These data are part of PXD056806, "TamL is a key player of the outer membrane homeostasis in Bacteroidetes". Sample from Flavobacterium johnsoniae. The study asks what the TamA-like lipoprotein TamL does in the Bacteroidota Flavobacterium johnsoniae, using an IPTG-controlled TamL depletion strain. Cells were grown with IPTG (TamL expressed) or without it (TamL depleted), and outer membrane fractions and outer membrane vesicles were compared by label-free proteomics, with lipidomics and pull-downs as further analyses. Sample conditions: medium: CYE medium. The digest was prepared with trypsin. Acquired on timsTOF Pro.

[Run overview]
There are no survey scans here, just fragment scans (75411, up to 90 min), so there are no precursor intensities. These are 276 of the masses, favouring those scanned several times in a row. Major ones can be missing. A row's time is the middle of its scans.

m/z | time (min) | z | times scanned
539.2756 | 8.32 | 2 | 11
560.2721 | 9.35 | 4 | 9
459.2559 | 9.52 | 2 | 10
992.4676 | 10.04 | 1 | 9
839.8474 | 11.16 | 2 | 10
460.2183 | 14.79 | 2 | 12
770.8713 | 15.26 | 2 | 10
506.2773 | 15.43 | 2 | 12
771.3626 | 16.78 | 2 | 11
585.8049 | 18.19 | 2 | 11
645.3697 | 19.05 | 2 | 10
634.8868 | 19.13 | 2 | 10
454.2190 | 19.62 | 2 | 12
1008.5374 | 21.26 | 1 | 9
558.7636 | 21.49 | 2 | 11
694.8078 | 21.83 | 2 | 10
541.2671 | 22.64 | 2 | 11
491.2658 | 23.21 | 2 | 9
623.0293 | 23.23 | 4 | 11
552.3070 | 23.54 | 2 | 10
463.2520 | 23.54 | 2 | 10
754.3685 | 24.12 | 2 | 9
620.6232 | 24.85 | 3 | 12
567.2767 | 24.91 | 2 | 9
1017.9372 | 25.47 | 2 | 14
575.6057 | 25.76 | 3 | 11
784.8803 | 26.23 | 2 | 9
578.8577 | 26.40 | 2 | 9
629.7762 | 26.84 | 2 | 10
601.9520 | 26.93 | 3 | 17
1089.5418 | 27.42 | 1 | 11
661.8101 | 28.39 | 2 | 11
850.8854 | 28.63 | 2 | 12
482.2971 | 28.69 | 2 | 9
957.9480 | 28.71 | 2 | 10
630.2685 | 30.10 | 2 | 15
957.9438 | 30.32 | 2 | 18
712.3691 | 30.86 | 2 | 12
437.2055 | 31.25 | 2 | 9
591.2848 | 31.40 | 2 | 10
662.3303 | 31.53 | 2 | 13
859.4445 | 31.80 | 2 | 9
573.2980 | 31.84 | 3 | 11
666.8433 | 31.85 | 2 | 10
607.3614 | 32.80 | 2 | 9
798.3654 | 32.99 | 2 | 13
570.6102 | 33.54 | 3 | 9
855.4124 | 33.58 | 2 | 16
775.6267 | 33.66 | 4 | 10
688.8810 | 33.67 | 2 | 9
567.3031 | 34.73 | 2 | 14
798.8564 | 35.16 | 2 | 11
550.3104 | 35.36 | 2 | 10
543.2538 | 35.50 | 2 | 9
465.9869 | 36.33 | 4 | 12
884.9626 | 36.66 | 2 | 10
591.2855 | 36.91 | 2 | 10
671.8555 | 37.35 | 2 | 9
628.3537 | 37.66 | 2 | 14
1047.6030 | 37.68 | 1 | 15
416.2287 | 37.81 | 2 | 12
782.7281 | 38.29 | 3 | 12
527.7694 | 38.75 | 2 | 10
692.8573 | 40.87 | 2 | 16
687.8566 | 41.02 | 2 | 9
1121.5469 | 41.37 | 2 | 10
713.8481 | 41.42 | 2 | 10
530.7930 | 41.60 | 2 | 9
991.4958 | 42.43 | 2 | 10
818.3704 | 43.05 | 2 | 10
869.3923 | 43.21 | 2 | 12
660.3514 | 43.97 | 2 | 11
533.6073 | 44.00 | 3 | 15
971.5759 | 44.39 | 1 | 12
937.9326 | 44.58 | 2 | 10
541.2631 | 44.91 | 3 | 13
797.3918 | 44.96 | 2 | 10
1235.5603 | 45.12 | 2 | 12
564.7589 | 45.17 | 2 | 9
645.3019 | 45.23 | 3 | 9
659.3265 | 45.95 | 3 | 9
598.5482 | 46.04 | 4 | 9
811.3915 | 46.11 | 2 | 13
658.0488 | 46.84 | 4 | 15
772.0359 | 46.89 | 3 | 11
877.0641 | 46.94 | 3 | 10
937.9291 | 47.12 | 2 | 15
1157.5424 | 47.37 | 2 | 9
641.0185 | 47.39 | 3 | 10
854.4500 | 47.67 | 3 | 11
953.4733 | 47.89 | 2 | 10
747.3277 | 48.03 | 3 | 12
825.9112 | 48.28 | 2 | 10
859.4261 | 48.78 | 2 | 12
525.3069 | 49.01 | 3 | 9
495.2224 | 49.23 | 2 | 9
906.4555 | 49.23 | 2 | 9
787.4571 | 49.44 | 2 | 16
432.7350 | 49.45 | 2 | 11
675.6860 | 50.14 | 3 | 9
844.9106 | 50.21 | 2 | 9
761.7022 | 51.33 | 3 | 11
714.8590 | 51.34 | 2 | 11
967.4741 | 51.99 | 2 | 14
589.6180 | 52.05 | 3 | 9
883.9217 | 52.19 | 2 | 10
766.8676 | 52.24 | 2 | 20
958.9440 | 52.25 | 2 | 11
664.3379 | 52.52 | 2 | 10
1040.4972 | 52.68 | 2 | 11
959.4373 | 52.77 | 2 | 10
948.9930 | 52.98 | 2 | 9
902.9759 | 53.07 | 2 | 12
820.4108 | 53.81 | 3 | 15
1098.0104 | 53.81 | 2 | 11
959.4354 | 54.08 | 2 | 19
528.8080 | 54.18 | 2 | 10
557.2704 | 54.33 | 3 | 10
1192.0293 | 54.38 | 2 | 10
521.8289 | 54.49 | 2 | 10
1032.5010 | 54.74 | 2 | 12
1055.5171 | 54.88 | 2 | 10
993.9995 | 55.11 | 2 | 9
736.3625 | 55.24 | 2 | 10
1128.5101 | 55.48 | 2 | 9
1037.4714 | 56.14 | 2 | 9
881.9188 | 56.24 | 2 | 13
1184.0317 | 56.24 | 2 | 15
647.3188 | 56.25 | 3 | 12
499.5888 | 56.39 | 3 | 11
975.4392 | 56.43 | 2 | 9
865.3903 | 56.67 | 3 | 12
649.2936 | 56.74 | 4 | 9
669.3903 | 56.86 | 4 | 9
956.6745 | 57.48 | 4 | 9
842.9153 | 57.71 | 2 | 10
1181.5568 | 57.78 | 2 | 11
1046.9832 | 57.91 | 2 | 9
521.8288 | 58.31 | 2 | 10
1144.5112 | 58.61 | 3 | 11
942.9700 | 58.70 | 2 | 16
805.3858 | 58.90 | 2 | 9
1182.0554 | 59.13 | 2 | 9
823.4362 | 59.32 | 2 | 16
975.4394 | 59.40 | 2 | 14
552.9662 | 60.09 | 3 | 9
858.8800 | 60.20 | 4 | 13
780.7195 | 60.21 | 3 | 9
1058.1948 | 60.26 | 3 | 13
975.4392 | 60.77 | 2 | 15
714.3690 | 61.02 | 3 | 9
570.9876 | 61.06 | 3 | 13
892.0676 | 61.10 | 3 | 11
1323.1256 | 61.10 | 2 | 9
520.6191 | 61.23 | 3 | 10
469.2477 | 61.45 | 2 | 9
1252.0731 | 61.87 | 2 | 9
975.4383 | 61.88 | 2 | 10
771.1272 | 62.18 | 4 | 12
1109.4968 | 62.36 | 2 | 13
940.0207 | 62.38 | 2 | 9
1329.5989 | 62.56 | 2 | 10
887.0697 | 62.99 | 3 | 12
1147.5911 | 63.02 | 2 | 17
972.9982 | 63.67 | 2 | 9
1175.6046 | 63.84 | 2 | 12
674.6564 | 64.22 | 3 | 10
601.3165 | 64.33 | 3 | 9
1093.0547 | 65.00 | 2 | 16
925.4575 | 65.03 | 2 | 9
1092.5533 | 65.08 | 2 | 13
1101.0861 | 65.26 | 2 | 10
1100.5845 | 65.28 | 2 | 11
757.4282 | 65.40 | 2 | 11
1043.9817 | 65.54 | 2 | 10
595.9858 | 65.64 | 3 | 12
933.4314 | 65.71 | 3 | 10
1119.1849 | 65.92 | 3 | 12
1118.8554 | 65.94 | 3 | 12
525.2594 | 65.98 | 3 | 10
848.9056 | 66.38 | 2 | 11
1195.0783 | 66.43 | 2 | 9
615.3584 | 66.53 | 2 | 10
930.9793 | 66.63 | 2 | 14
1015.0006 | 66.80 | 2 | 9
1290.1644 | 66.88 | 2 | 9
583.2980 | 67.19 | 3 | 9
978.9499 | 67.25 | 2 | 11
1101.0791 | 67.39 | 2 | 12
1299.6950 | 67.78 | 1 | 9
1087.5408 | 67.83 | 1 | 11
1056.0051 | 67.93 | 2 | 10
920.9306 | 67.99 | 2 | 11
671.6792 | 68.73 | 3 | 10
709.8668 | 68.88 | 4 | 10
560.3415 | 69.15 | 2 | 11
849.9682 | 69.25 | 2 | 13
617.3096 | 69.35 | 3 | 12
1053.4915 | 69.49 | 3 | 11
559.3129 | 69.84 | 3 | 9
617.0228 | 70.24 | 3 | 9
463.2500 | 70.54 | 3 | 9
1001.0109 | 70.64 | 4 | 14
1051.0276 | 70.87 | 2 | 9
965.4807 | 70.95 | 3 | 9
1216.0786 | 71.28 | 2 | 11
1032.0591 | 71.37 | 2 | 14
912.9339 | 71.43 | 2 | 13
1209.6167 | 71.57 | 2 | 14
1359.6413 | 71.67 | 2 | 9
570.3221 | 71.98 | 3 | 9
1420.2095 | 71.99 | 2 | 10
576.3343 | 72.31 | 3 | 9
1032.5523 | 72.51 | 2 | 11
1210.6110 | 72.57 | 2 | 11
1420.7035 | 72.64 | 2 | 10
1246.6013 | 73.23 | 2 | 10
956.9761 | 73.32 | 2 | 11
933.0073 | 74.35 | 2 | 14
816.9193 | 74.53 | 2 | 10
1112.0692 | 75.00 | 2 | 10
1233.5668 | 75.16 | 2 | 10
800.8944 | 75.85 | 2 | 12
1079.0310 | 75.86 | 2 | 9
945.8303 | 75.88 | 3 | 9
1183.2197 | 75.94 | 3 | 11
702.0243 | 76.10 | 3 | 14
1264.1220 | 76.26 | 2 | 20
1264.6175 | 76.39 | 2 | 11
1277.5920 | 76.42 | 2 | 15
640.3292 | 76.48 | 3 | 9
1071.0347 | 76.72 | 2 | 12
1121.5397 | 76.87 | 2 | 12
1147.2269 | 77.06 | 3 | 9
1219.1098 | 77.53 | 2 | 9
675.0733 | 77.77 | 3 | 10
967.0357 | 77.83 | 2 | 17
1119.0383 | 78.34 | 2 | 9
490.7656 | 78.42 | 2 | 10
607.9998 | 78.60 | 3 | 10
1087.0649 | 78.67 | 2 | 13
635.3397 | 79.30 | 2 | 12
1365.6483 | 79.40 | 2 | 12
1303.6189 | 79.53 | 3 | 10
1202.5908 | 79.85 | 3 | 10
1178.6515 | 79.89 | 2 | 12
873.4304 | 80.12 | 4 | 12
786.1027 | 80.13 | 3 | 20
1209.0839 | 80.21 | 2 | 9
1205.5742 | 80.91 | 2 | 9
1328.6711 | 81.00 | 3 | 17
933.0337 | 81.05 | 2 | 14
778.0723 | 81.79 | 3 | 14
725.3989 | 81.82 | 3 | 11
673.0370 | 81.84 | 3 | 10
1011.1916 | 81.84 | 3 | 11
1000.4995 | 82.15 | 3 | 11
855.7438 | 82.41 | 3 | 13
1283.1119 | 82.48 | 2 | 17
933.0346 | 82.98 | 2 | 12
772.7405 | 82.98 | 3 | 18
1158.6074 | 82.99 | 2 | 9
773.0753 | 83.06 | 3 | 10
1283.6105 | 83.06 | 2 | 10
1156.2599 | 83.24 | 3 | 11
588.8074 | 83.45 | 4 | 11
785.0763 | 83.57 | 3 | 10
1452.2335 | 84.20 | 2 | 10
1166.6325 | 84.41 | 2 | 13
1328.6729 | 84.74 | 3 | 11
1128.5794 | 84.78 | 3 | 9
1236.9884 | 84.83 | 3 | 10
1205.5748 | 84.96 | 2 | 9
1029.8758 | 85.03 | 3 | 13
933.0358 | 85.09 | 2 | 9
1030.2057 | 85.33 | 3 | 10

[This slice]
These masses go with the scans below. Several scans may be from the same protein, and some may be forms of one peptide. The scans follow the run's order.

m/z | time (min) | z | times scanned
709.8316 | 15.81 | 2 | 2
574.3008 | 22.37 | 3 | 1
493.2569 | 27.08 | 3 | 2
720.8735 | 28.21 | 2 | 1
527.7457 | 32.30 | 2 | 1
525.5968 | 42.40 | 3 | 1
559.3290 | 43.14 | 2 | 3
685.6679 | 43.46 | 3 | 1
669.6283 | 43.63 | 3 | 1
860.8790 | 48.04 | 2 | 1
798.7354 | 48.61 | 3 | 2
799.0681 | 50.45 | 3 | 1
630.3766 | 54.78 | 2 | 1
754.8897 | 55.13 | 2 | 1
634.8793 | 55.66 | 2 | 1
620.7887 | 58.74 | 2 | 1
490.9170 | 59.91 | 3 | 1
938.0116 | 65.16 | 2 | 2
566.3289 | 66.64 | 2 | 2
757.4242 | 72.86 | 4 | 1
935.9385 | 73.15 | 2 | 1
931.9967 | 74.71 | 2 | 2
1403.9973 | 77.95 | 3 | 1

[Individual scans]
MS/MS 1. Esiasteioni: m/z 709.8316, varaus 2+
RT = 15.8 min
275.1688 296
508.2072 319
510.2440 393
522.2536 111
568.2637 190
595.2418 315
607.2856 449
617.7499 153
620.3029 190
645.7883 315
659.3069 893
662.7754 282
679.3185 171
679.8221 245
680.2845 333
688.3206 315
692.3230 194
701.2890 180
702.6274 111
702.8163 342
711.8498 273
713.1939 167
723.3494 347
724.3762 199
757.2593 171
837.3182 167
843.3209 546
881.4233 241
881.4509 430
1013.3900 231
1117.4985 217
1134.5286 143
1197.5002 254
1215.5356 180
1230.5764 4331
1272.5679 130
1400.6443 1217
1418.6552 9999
Fragment ions:
1418.66	prec
1230.58	y12
659.31	y13^2
607.29	y12-17^2
595.24	b6
275.17	y3
1197.50	b12-18
881.42	y9
1013.39	b10-18
1215.54	b12
1272.57	b13
Shortlist:
  TSPDHGTGYDIAGK (confidence 99%)
From: 4-hydroxythreonine-4-phosphate dehydrogenase (Fjoh_0649, A5FM92)

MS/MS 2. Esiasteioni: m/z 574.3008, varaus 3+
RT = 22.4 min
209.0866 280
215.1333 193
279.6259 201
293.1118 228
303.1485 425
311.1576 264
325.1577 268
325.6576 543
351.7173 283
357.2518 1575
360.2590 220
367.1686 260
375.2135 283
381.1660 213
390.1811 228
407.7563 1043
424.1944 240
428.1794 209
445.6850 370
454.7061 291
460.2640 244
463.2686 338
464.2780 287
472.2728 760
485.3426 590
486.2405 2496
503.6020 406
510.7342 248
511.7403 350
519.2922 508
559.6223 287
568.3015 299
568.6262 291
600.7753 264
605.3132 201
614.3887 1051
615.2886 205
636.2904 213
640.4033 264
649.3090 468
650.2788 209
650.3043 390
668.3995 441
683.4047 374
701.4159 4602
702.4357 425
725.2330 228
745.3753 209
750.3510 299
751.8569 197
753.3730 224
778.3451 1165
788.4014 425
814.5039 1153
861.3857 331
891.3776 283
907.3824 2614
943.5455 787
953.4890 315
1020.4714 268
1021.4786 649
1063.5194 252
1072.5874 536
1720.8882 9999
Fragment ions:
1720.89	prec
701.42	y6
907.38	b7
486.24	b4
357.25	y3
778.35	b6
814.50	y7
614.39	y5
407.76	y7^2
943.55	y8
472.27	y8^2
485.34	y4
1072.59	y9
649.31	b5
683.40	y6-18
445.69	b7-17^2
463.27	y8-18^2
568.30	prec-18^3
750.35	a6
568.63	prec-17^3
325.16	b5^2
1020.47	b8
510.73	b8^2
293.11	int YE
381.17	b6-17^2
Shortlist:
  SRNQYEEISEKPLK (confidence 99%)
From: 4-hydroxythreonine-4-phosphate dehydrogenase (Fjoh_0649, A5FM92)

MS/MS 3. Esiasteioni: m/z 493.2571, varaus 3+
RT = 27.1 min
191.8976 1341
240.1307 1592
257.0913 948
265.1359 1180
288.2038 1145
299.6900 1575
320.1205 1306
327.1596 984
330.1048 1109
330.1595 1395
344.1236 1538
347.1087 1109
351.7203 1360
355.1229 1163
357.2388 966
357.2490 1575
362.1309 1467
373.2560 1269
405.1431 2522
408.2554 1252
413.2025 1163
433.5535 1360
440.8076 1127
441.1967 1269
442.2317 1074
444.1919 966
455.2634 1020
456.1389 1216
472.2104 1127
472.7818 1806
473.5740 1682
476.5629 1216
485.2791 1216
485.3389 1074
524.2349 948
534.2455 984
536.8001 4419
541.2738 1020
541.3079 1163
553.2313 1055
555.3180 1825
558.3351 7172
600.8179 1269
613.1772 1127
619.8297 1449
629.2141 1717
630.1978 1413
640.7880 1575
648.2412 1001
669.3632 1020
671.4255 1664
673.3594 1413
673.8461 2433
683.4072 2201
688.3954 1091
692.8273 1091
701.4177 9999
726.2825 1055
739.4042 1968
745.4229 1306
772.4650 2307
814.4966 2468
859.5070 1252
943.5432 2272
Against scan 2, the neutral mass is about 243.13 Da lighter. The peaks in common include scan 2's y3, y4, y6, y7 and y8.
Fragment ions:
701.42	y6
536.80	y9^2
814.50	y7
673.85	y11-17^2
943.54	y8
683.41	y6-18
357.25	y3
673.36	y11-18^2
442.23	int SEKP
485.34	y4
Shortlist:
  NQYEEISEKPLK (confidence 99%)
From: 4-hydroxythreonine-4-phosphate dehydrogenase (Fjoh_0649, A5FM92)

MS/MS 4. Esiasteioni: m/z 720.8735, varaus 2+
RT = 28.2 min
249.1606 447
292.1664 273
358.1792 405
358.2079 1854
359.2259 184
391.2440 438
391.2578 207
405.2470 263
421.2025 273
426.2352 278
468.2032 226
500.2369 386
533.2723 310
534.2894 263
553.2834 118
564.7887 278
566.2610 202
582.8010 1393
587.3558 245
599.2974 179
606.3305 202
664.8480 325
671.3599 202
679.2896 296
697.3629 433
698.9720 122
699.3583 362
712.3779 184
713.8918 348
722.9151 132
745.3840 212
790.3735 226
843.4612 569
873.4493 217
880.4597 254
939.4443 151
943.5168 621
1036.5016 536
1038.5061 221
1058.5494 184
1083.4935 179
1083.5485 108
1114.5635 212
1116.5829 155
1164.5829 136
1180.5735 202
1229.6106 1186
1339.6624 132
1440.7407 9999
Fragment ions:
1440.74	prec
358.21	y3
582.80	y10^2
1036.50	y9
249.16	a2
697.36	b5
533.27	b9-18^2
421.20	b7^2
405.25	b3
534.29	int LKYE
1180.57	b10
1164.58	y10
1083.55	b9
Shortlist:
  YLKYEGSIEPNK (confidence 99%)
From: SusC-like TonB-dependent receptor (Fjoh_2894, A5FFV0)

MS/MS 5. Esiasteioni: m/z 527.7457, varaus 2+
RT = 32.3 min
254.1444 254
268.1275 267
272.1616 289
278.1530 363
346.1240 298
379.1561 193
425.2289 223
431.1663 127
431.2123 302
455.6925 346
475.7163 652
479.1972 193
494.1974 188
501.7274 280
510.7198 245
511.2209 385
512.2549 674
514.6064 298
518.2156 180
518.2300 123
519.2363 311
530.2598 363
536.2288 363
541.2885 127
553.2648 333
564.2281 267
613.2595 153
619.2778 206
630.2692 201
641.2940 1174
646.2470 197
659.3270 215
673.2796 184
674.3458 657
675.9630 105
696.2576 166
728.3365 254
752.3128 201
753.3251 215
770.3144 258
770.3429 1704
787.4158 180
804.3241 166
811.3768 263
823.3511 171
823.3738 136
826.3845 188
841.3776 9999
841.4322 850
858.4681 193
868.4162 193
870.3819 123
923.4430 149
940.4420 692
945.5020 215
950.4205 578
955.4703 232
Fragment ions:
841.38	y7
770.34	y6
641.29	y5
940.44	y8
512.25	y4
278.15	y2
519.24	prec-17^2
346.12	int EES
268.13	b3-17
425.23	y3
753.33	y6-17
630.27	b6
823.37	y7-18
Shortlist:
  NVAEESFMK (confidence 99%)
From: SusC-like TonB-dependent receptor (Fjoh_2894, A5FFV0)

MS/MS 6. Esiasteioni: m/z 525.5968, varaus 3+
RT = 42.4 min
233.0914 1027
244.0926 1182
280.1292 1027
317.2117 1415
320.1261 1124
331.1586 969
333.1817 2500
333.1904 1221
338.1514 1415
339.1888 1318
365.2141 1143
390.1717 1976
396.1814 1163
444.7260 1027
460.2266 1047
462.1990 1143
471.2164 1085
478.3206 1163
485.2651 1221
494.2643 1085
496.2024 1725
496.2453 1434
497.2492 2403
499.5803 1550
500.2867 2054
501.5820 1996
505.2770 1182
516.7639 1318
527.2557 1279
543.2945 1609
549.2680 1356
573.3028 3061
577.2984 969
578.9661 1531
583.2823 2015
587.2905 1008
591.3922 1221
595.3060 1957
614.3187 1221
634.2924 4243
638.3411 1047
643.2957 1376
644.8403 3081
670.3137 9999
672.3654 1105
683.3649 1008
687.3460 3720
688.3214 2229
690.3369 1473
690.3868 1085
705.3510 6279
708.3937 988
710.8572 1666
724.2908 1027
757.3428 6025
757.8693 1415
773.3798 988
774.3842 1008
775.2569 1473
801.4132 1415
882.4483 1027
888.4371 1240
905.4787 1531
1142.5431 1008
Fragment ions:
670.31	y6
705.35	b6
757.34	y7
687.35	b6-18
573.30	b5-17
688.32	b6-17
583.28	y5
905.48	b8
496.25	y4
801.41	b7-17
888.44	b8-17
333.19	y3
460.23	b4-17
444.73	b8-17^2
Shortlist:
  QKGYLDLSSSYTGR (confidence 90%)
From: SusC-like TonB-dependent receptor (Fjoh_2894, A5FFV0)

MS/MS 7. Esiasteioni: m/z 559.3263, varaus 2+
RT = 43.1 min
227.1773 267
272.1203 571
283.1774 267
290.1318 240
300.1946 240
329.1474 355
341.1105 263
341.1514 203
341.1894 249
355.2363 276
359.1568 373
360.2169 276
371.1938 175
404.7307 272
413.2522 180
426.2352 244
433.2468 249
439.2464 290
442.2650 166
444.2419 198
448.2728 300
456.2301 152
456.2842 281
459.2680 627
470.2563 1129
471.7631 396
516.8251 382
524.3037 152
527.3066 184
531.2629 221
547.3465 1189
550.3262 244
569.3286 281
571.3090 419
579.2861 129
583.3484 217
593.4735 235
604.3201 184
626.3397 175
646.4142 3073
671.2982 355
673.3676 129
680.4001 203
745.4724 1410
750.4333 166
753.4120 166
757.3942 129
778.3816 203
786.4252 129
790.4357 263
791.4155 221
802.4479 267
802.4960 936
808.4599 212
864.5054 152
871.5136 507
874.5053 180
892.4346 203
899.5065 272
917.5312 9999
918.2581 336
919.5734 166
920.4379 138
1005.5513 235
Fragment ions:
917.53	y9
646.41	y6
745.47	y7
547.35	y5
802.50	y8
459.27	y9^2
571.31	b6
448.27	y4
355.24	int GVVV
899.51	y9-18
550.33	prec-18^2
371.19	int N(+0.98)GVV
Shortlist:
  SLN(+0.98)GVVVVTTK (confidence 99%)
From: SusC-like TonB-dependent receptor (Fjoh_2894, A5FFV0)

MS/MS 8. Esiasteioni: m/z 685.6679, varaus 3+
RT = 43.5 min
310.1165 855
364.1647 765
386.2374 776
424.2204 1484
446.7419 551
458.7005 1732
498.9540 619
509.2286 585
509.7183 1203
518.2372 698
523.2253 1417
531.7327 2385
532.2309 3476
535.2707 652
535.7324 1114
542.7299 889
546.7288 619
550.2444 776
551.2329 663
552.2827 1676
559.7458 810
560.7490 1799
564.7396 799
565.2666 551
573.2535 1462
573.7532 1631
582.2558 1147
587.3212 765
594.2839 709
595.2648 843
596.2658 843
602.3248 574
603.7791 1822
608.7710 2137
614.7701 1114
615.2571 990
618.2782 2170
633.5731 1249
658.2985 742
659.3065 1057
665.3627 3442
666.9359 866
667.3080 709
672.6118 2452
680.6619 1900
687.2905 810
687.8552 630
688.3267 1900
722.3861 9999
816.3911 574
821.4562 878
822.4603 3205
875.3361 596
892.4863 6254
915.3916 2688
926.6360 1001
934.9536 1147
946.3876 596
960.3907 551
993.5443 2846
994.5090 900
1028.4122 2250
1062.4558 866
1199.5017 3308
Fragment ions:
722.39	y6
892.49	y8
665.36	y5
993.54	y9
915.39	b8
531.73	b9^2
608.77	b11-18^2
552.28	y4
573.75	b10-17^2
424.22	y3
573.25	b10-18^2
523.23	b9-17^2
582.26	b10^2
934.95	y16^2
821.46	y7
1062.46	b9
658.30	b12-18^2
667.31	b12^2
816.39	b15^2
446.74	y8^2
Shortlist:
  SVDRNNDNFTAVGIQYNK (confidence 99%)
From: SusC-like TonB-dependent receptor (Fjoh_2894, A5FFV0)

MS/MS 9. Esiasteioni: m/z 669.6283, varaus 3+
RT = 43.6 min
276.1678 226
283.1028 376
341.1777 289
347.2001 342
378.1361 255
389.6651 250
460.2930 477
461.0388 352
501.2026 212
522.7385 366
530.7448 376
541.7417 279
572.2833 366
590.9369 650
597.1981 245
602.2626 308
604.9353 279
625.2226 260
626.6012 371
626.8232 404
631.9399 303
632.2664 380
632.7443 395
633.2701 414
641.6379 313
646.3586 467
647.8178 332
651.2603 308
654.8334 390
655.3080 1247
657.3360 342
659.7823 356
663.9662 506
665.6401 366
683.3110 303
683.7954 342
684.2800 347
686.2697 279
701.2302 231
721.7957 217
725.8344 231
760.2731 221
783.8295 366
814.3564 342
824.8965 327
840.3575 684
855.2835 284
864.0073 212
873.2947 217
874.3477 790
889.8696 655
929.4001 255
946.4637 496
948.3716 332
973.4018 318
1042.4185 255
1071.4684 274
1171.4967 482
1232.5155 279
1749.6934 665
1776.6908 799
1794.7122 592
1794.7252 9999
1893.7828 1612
Fragment ions: no ion series assigned
Shortlist: unknown

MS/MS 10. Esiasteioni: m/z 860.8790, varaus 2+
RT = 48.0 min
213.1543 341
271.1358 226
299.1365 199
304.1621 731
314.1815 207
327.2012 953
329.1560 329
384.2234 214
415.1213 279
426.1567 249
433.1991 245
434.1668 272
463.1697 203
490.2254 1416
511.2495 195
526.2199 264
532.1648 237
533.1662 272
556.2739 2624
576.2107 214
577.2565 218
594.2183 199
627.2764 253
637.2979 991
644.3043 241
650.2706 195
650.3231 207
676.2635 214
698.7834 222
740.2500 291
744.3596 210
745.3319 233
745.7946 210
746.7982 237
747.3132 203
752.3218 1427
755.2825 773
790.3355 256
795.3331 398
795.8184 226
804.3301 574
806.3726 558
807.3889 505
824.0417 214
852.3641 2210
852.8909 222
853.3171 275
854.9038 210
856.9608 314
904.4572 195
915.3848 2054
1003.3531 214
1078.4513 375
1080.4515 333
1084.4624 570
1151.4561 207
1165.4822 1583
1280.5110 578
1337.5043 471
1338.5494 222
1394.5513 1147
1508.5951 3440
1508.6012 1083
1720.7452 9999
Fragment ions:
1720.75	prec
1508.60	y13
556.27	b6
852.36	prec-17^2
915.38	y7
1165.48	y9
752.32	y6
490.23	y4
1394.55	y12
637.30	y5
327.20	b3
304.16	y2
1280.51	y10
804.33	y14^2
1084.46	b10
806.37	b8
795.33	y14-18^2
1078.45	y8
433.20	y3
795.82	y14-17^2
384.22	b4
745.79	y13-18^2
Shortlist:
  IVNGGDSYYDFGEER (confidence 99%)
From: SusC-like TonB-dependent receptor (Fjoh_2894, A5FFV0)

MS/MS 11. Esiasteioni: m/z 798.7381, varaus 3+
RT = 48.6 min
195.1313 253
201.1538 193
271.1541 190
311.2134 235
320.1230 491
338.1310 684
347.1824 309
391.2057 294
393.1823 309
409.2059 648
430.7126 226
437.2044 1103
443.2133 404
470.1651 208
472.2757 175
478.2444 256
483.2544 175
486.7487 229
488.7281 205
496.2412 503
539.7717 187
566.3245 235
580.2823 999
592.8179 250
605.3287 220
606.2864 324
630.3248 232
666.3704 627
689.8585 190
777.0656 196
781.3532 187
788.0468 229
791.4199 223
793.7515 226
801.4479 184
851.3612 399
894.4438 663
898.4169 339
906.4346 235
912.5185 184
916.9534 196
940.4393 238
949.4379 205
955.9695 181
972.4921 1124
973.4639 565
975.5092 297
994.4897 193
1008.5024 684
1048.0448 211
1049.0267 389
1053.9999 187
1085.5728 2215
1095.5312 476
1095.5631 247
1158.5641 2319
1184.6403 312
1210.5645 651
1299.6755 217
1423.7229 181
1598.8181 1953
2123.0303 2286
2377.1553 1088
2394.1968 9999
Fragment ions:
2394.20	prec
2123.03	b21
1085.57	b10
972.49	b9
1008.50	y10
894.44	y9
1210.56	y12
666.37	y6
496.24	y10-17^2
1095.53	y11
443.21	int DLVD
1184.64	b11
347.18	b7-17^2
478.24	b9-17^2
592.82	b11^2
906.43	b18-18^2
486.75	b9^2
1299.68	b12
955.97	b19-18^2
Shortlist:
  LANRPSAFDLVDSNGGNTVGHPR (confidence 90%)
From: SusC-like TonB-dependent receptor (Fjoh_2894, A5FFV0)

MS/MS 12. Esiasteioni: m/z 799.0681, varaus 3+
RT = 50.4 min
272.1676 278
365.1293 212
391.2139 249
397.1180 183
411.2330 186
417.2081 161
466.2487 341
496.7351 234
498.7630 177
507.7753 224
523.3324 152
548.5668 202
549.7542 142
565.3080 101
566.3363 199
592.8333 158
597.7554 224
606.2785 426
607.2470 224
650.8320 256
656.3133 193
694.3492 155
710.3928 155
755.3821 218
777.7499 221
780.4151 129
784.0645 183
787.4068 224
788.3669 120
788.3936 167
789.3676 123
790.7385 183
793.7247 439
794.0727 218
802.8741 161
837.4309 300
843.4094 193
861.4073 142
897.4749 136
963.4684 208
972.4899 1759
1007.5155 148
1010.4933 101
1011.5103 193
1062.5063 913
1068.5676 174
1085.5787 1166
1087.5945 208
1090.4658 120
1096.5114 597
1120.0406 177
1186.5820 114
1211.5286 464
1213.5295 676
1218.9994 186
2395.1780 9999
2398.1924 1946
Relative to scan 11, this peptide measures about 0.99 Da heavier. Recurring here: that scan's b9 and b10. Shifted by that mass: scan 11's y11 to 1096.51, y12 to 1211.53.
Fragment ions:
2395.18	prec
972.49	b9
1085.58	b10
1062.51	b21^2
1096.51	y11
1211.53	y12
606.28	y12^2
466.25	y4
837.43	y8
272.17	y2
496.74	y10-17^2
597.76	y12-17^2
843.41	y16^2
1068.57	b10-17
592.83	b11^2
710.39	b7
780.42	y7
Shortlist:
  LANRPSAFDLVDSN(+0.98)GGNTVGHPR (confidence 75%)
From: SusC-like TonB-dependent receptor (Fjoh_2894, A5FFV0), if the peptide is right

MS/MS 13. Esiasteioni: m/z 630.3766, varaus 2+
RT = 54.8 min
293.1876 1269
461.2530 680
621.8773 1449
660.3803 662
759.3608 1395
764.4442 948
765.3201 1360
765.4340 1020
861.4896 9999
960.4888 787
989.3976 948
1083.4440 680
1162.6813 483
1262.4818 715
Fragment ions:
861.49	y8
764.44	y7
660.38	y6-17
Shortlist:
  VSVLPSGGFLRK (confidence 60%)
From: SusC-like TonB-dependent receptor (Fjoh_2894, A5FFV0), if the peptide is right

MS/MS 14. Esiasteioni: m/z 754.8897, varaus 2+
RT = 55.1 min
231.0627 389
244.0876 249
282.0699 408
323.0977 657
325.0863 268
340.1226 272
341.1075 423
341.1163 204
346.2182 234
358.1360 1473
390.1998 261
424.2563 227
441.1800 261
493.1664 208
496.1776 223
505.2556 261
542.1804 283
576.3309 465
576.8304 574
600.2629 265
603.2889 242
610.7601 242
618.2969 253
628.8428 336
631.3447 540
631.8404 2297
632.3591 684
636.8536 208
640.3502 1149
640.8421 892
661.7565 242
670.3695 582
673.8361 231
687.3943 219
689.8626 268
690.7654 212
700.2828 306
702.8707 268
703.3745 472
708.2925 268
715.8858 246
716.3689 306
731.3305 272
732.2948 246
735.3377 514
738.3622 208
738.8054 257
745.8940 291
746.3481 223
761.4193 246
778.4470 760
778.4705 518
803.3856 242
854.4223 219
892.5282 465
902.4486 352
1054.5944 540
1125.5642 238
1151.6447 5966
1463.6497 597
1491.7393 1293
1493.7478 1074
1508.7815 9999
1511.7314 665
Fragment ions:
1508.78	prec
1151.64	y9
631.84	y10-17^2
358.14	b3
640.35	y10^2
778.45	y6
576.83	y9^2 iso1
631.34	y10-18^2
1054.59	y8
576.33	y9^2
341.11	b3-17
745.89	prec-18^2
340.12	b3-18
731.33	b6
390.20	int EFL
761.42	y6-17
Shortlist:
  NDQPYINEFLKK (confidence 90%)
From: SusC-like TonB-dependent receptor (Fjoh_2894, A5FFV0)

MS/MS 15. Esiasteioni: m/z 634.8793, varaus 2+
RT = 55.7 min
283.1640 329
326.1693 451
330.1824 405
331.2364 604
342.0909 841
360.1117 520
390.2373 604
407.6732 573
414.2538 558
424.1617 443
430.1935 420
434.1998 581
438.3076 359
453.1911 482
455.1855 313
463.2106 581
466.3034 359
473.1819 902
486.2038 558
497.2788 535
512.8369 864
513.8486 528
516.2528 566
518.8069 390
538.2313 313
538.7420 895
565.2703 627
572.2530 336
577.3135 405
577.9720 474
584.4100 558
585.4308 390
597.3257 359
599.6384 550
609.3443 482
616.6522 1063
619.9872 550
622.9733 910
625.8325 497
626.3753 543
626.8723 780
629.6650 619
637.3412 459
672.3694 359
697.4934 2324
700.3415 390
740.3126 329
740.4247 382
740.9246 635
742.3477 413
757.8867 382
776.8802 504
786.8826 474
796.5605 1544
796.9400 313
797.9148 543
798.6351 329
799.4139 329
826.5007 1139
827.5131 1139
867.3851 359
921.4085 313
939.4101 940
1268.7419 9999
Fragment ions:
1268.74	prec
697.49	y6
796.56	y7
473.18	b4
512.84	y9^2
342.09	b3-18
584.41	y5
438.31	y4-18
572.25	b5
Shortlist:
  EDDLVLKPVLK (confidence 90%)
From: 4-hydroxythreonine-4-phosphate dehydrogenase (Fjoh_0649, A5FM92)

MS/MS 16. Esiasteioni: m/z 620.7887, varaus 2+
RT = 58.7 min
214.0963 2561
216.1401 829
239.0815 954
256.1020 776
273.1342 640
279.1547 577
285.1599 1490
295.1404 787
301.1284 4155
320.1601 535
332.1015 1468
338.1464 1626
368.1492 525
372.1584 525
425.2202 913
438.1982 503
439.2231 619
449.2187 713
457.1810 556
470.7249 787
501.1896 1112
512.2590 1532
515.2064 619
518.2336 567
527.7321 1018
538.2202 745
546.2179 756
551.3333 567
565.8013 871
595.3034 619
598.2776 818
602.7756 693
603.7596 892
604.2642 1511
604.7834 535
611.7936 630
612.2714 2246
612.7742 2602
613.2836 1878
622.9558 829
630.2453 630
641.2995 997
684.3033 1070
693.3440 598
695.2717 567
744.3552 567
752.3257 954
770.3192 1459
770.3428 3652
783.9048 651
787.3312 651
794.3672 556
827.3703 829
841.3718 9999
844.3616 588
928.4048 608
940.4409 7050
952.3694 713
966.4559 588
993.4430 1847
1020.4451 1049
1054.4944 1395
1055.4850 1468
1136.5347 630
Relative to scan 5, the neutral mass is about 186.09 Da heavier. The peaks in common include that scan's y3, y4, y5, y6, y7 and y8.
Fragment ions:
841.37	y7
940.44	y8
301.13	b2
770.34	y6
612.77	prec-17^2 iso1
612.27	prec-17^2
512.26	y4
1054.49	y9
641.30	y5
752.33	y6-18
425.22	y3
470.72	y8^2
273.13	a2
Shortlist:
  WNVAEESFMK (confidence 99%)
From: SusC-like TonB-dependent receptor (Fjoh_2894, A5FFV0)

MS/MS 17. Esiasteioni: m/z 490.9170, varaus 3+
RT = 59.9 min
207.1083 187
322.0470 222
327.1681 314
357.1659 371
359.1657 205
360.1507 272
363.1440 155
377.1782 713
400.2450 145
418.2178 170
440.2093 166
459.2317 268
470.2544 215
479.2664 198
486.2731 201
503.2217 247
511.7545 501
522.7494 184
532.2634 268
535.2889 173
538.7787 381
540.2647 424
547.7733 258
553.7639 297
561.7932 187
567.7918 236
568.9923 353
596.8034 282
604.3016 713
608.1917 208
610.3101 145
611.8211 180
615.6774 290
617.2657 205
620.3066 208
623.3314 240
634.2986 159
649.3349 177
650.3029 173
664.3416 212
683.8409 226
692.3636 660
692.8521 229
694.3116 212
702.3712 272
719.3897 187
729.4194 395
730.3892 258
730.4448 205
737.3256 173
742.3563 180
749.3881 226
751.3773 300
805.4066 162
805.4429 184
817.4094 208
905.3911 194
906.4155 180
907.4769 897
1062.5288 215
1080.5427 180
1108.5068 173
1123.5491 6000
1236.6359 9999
Fragment ions:
1236.64	y10
1123.55	y9
907.48	y7
377.18	y3
604.30	y5
511.75	y8^2
538.78	b9-18^2
751.38	y6
553.76	y9-17^2
360.15	y3-17
683.84	y11-17^2
359.17	y3-18
418.22	int RFN
610.31	y10-17^2
Shortlist:
  SFITDRFNLSDR (confidence 99%)
From: SusC-like TonB-dependent receptor (Fjoh_2894, A5FFV0)

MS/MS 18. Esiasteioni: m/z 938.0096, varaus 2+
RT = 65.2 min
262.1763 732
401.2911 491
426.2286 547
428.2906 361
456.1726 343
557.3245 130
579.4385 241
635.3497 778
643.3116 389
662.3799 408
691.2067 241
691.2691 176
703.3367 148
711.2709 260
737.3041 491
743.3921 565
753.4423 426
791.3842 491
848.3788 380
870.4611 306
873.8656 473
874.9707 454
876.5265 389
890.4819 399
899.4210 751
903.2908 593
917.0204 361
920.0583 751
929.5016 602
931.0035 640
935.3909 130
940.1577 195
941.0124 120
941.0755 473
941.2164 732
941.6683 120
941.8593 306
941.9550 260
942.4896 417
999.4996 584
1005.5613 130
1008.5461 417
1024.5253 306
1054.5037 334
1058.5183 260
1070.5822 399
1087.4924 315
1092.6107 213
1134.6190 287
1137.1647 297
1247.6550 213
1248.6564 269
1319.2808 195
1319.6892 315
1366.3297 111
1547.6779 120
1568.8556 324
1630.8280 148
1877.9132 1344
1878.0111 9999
Fragment ions:
929.50	prec-17^2
999.50	b9
662.38	y6
876.53	y8
428.29	b4
870.46	b8
1248.66	y11 iso1
1247.66	y11
1630.83	y15-17
557.32	b5
1005.56	y9
Shortlist:
  KVSIEANQETLSSILSR (confidence 90%)
From: SusC-like TonB-dependent receptor (Fjoh_2894, A5FFV0)

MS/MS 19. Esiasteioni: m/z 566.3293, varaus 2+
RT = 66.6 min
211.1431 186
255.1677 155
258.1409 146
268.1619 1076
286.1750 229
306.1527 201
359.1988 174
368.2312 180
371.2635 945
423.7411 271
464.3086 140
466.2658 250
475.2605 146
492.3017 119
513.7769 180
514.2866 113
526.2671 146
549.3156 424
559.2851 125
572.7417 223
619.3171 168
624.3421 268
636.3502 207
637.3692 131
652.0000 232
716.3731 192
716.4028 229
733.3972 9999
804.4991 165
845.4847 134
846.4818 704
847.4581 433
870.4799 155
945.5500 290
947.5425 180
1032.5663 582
Fragment ions:
733.40	y7
268.16	b3-18
846.48	y8
1032.57	y10
549.32	y5
945.55	y9
423.74	y8^2
286.18	b3
636.35	y6
716.37	y7-17
211.14	int LP
619.32	y6-17
475.26	y4-17
559.29	int PSGGFL
492.30	y4
Shortlist:
  VSVLPSGGFLR (confidence 99%)
From: SusC-like TonB-dependent receptor (Fjoh_2894, A5FFV0)

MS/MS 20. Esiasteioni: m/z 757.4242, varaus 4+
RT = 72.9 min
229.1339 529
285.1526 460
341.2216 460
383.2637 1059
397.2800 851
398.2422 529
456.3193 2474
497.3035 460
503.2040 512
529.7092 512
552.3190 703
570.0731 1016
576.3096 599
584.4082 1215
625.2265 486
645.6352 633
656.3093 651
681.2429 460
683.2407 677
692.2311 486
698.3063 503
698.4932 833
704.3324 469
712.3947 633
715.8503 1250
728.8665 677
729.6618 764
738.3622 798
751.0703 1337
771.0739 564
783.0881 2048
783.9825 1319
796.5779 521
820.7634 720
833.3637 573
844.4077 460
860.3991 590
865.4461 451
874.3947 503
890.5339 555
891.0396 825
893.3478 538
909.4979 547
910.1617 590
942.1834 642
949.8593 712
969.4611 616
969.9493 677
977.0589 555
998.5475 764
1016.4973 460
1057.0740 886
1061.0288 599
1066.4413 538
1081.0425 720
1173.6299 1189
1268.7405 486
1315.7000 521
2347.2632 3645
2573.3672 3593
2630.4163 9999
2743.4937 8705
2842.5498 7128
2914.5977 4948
Fragment ions:
2630.42	y25
2743.49	y26
2842.55	y27
2573.37	y24
456.32	y4
783.98	y14^2
584.41	y5
1173.63	y22^2
383.26	int VLGL
397.28	b4
891.04	y17^2 iso1
820.76	y23^3
890.53	y17^2
398.24	int LGLN
796.58	y7
1315.70	y25^2
1268.74	y11
341.22	int AVLG
Shortlist:
  IAVLGLNPHC(+57.02)GDGGVIGKEDDLVLKPVLK (confidence 90%)
From: 4-hydroxythreonine-4-phosphate dehydrogenase (Fjoh_0649, A5FM92)

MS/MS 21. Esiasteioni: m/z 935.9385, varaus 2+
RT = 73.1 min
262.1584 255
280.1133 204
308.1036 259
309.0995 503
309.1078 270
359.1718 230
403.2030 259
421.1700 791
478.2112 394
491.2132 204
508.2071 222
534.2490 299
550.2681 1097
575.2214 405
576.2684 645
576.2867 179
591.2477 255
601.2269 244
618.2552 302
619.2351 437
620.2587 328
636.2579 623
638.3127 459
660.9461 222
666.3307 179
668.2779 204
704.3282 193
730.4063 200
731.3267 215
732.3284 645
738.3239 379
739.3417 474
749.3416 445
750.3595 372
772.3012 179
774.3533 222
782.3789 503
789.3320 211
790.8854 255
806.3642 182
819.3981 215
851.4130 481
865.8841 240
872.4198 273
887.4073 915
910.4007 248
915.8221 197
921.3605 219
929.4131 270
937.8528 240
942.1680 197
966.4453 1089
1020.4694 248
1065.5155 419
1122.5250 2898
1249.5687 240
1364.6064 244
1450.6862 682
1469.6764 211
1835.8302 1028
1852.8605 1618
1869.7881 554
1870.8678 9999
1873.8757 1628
Fragment ions:
1870.87	prec
1122.53	y10
550.27	y4
966.45	y8
887.41	b8-18
421.17	b3
1450.69	y13
732.33	b6-17
636.26	b5
851.41	y7
749.34	b6
619.24	b5-17
1065.52	y9
738.32	y6
618.26	b5-18
403.20	y3
1020.47	b9
731.33	b6-18
789.33	b7-17
806.36	b7
666.33	y12-18^2
Shortlist:
  QYETNIGVDLGMFNNR (confidence 99%)
From: SusC-like TonB-dependent receptor (Fjoh_2894, A5FFV0)

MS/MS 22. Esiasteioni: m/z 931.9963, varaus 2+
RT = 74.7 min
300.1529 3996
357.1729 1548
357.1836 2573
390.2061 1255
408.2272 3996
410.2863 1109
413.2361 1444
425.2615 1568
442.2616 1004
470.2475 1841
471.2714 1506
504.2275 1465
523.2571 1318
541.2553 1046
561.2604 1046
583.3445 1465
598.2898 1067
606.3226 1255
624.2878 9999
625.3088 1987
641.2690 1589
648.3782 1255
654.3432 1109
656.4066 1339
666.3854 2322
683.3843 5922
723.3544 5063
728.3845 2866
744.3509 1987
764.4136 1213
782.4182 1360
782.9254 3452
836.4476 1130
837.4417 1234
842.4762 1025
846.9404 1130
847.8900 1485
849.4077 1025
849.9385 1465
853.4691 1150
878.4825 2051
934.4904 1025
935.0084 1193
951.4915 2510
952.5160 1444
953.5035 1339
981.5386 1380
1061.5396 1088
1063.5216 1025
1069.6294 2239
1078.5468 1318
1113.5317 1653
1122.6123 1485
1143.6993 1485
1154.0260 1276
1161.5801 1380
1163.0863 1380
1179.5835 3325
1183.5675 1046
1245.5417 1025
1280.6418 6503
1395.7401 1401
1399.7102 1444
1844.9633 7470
Fragment ions:
624.29	y5
1280.64	y11
723.35	y6
300.15	b3
408.23	y3
1179.58	y10
666.39	b7-18
1122.61	b11-18
583.34	b6
413.24	b4
1161.58	y10-18
782.42	y14^2
523.26	y4
1078.55	y9
836.45	y7
846.94	y15^2
1061.54	y9-17
Shortlist:
  GIELGLTTQNIVTDNFK (confidence 99%)
From: SusC-like TonB-dependent receptor (Fjoh_2894, A5FFV0)

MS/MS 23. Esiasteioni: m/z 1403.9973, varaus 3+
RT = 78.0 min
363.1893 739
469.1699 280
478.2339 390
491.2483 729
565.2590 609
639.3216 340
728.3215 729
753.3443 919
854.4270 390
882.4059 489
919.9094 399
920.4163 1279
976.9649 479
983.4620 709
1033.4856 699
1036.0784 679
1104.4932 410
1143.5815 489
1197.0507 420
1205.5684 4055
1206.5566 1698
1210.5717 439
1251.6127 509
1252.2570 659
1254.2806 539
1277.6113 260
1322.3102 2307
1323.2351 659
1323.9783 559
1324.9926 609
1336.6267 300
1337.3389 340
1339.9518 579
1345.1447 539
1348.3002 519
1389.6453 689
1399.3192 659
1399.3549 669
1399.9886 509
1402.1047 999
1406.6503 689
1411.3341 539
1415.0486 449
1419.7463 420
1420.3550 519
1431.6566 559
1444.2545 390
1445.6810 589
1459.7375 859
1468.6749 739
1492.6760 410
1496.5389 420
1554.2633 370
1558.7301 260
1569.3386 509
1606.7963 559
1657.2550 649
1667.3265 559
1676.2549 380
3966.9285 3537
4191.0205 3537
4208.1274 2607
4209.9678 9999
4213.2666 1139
Fragment ions:
4209.97	prec
1205.57	y22^2
753.34	y6
363.19	y3
1468.67	y27^2
491.25	y4
728.32	b6
565.26	b5
1197.05	y22-17^2
1104.49	b9
478.23	b4
Shortlist:
  NSIYSYQFTGLNNQGLPTFNLQEGAENNITGADFQDTK (confidence 60%)
From: SusC-like TonB-dependent receptor (Fjoh_2894, A5FFV0), if the peptide is right

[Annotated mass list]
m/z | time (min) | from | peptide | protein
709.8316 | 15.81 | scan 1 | TSPDHGTGYDIAGK | 4-hydroxythreonine-4-phosphate dehydrogenase (A5FM92)
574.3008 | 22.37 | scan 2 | SRNQYEEISEKPLK | 4-hydroxythreonine-4-phosphate dehydrogenase (A5FM92)
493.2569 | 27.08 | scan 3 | NQYEEISEKPLK | 4-hydroxythreonine-4-phosphate dehydrogenase (A5FM92)
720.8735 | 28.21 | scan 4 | YLKYEGSIEPNK | SusC-like TonB-dependent receptor (A5FFV0)
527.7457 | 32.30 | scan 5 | NVAEESFMK | SusC-like TonB-dependent receptor (A5FFV0)
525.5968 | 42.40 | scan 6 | QKGYLDLSSSYTGR | SusC-like TonB-dependent receptor (A5FFV0)
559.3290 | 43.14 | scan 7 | SLN(+0.98)GVVVVTTK | SusC-like TonB-dependent receptor (A5FFV0)
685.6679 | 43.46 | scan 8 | SVDRNNDNFTAVGIQYNK | SusC-like TonB-dependent receptor (A5FFV0)
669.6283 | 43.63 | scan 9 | unknown | -
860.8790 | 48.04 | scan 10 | IVNGGDSYYDFGEER | SusC-like TonB-dependent receptor (A5FFV0)
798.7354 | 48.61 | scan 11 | LANRPSAFDLVDSNGGNTVGHPR | SusC-like TonB-dependent receptor (A5FFV0)
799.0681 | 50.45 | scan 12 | LANRPSAFDLVDSN(+0.98)GGNTVGHPR (uncertain) | SusC-like TonB-dependent receptor (A5FFV0), if the peptide is right
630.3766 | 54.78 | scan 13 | VSVLPSGGFLRK (uncertain) | SusC-like TonB-dependent receptor (A5FFV0), if the peptide is right
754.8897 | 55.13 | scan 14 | NDQPYINEFLKK | SusC-like TonB-dependent receptor (A5FFV0)
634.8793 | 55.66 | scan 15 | EDDLVLKPVLK | 4-hydroxythreonine-4-phosphate dehydrogenase (A5FM92)
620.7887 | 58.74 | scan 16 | WNVAEESFMK | SusC-like TonB-dependent receptor (A5FFV0)
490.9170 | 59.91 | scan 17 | SFITDRFNLSDR | SusC-like TonB-dependent receptor (A5FFV0)
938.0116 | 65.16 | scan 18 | KVSIEANQETLSSILSR | SusC-like TonB-dependent receptor (A5FFV0)
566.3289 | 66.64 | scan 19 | VSVLPSGGFLR | SusC-like TonB-dependent receptor (A5FFV0)
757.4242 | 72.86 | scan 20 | IAVLGLNPHC(+57.02)GDGGVIGKEDDLVLKPVLK | 4-hydroxythreonine-4-phosphate dehydrogenase (A5FM92)
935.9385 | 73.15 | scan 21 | QYETNIGVDLGMFNNR | SusC-like TonB-dependent receptor (A5FFV0)
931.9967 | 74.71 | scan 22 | GIELGLTTQNIVTDNFK | SusC-like TonB-dependent receptor (A5FFV0)
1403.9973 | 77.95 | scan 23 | NSIYSYQFTGLNNQGLPTFNLQEGAENNITGADFQDTK (uncertain) | SusC-like TonB-dependent receptor (A5FFV0), if the peptide is right

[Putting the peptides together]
- Scans 1, 2, 3, 15 and 20: 5 peptides of 4-hydroxythreonine-4-phosphate dehydrogenase (Fjoh_0649, A5FM92). These scans cover residues 206-234, 296-309 and 330-343 of its 349 residues.
- Scans 4, 5, 6, 7, 8, 10, 11, 14, 16, 17, 18, 19, 21 and 22: 14 peptides of SusC-like TonB-dependent receptor (Fjoh_2894, A5FFV0). These scans cover residues 83-99, 356-366, 410-423, 449-460, 689-699, 736-753, 767-781, 831-840, 872-883, 902-917, 958-974, 991-1013 and 1056-1067 of its 1237 residues. Scans 12, 13 and 23 may belong here too.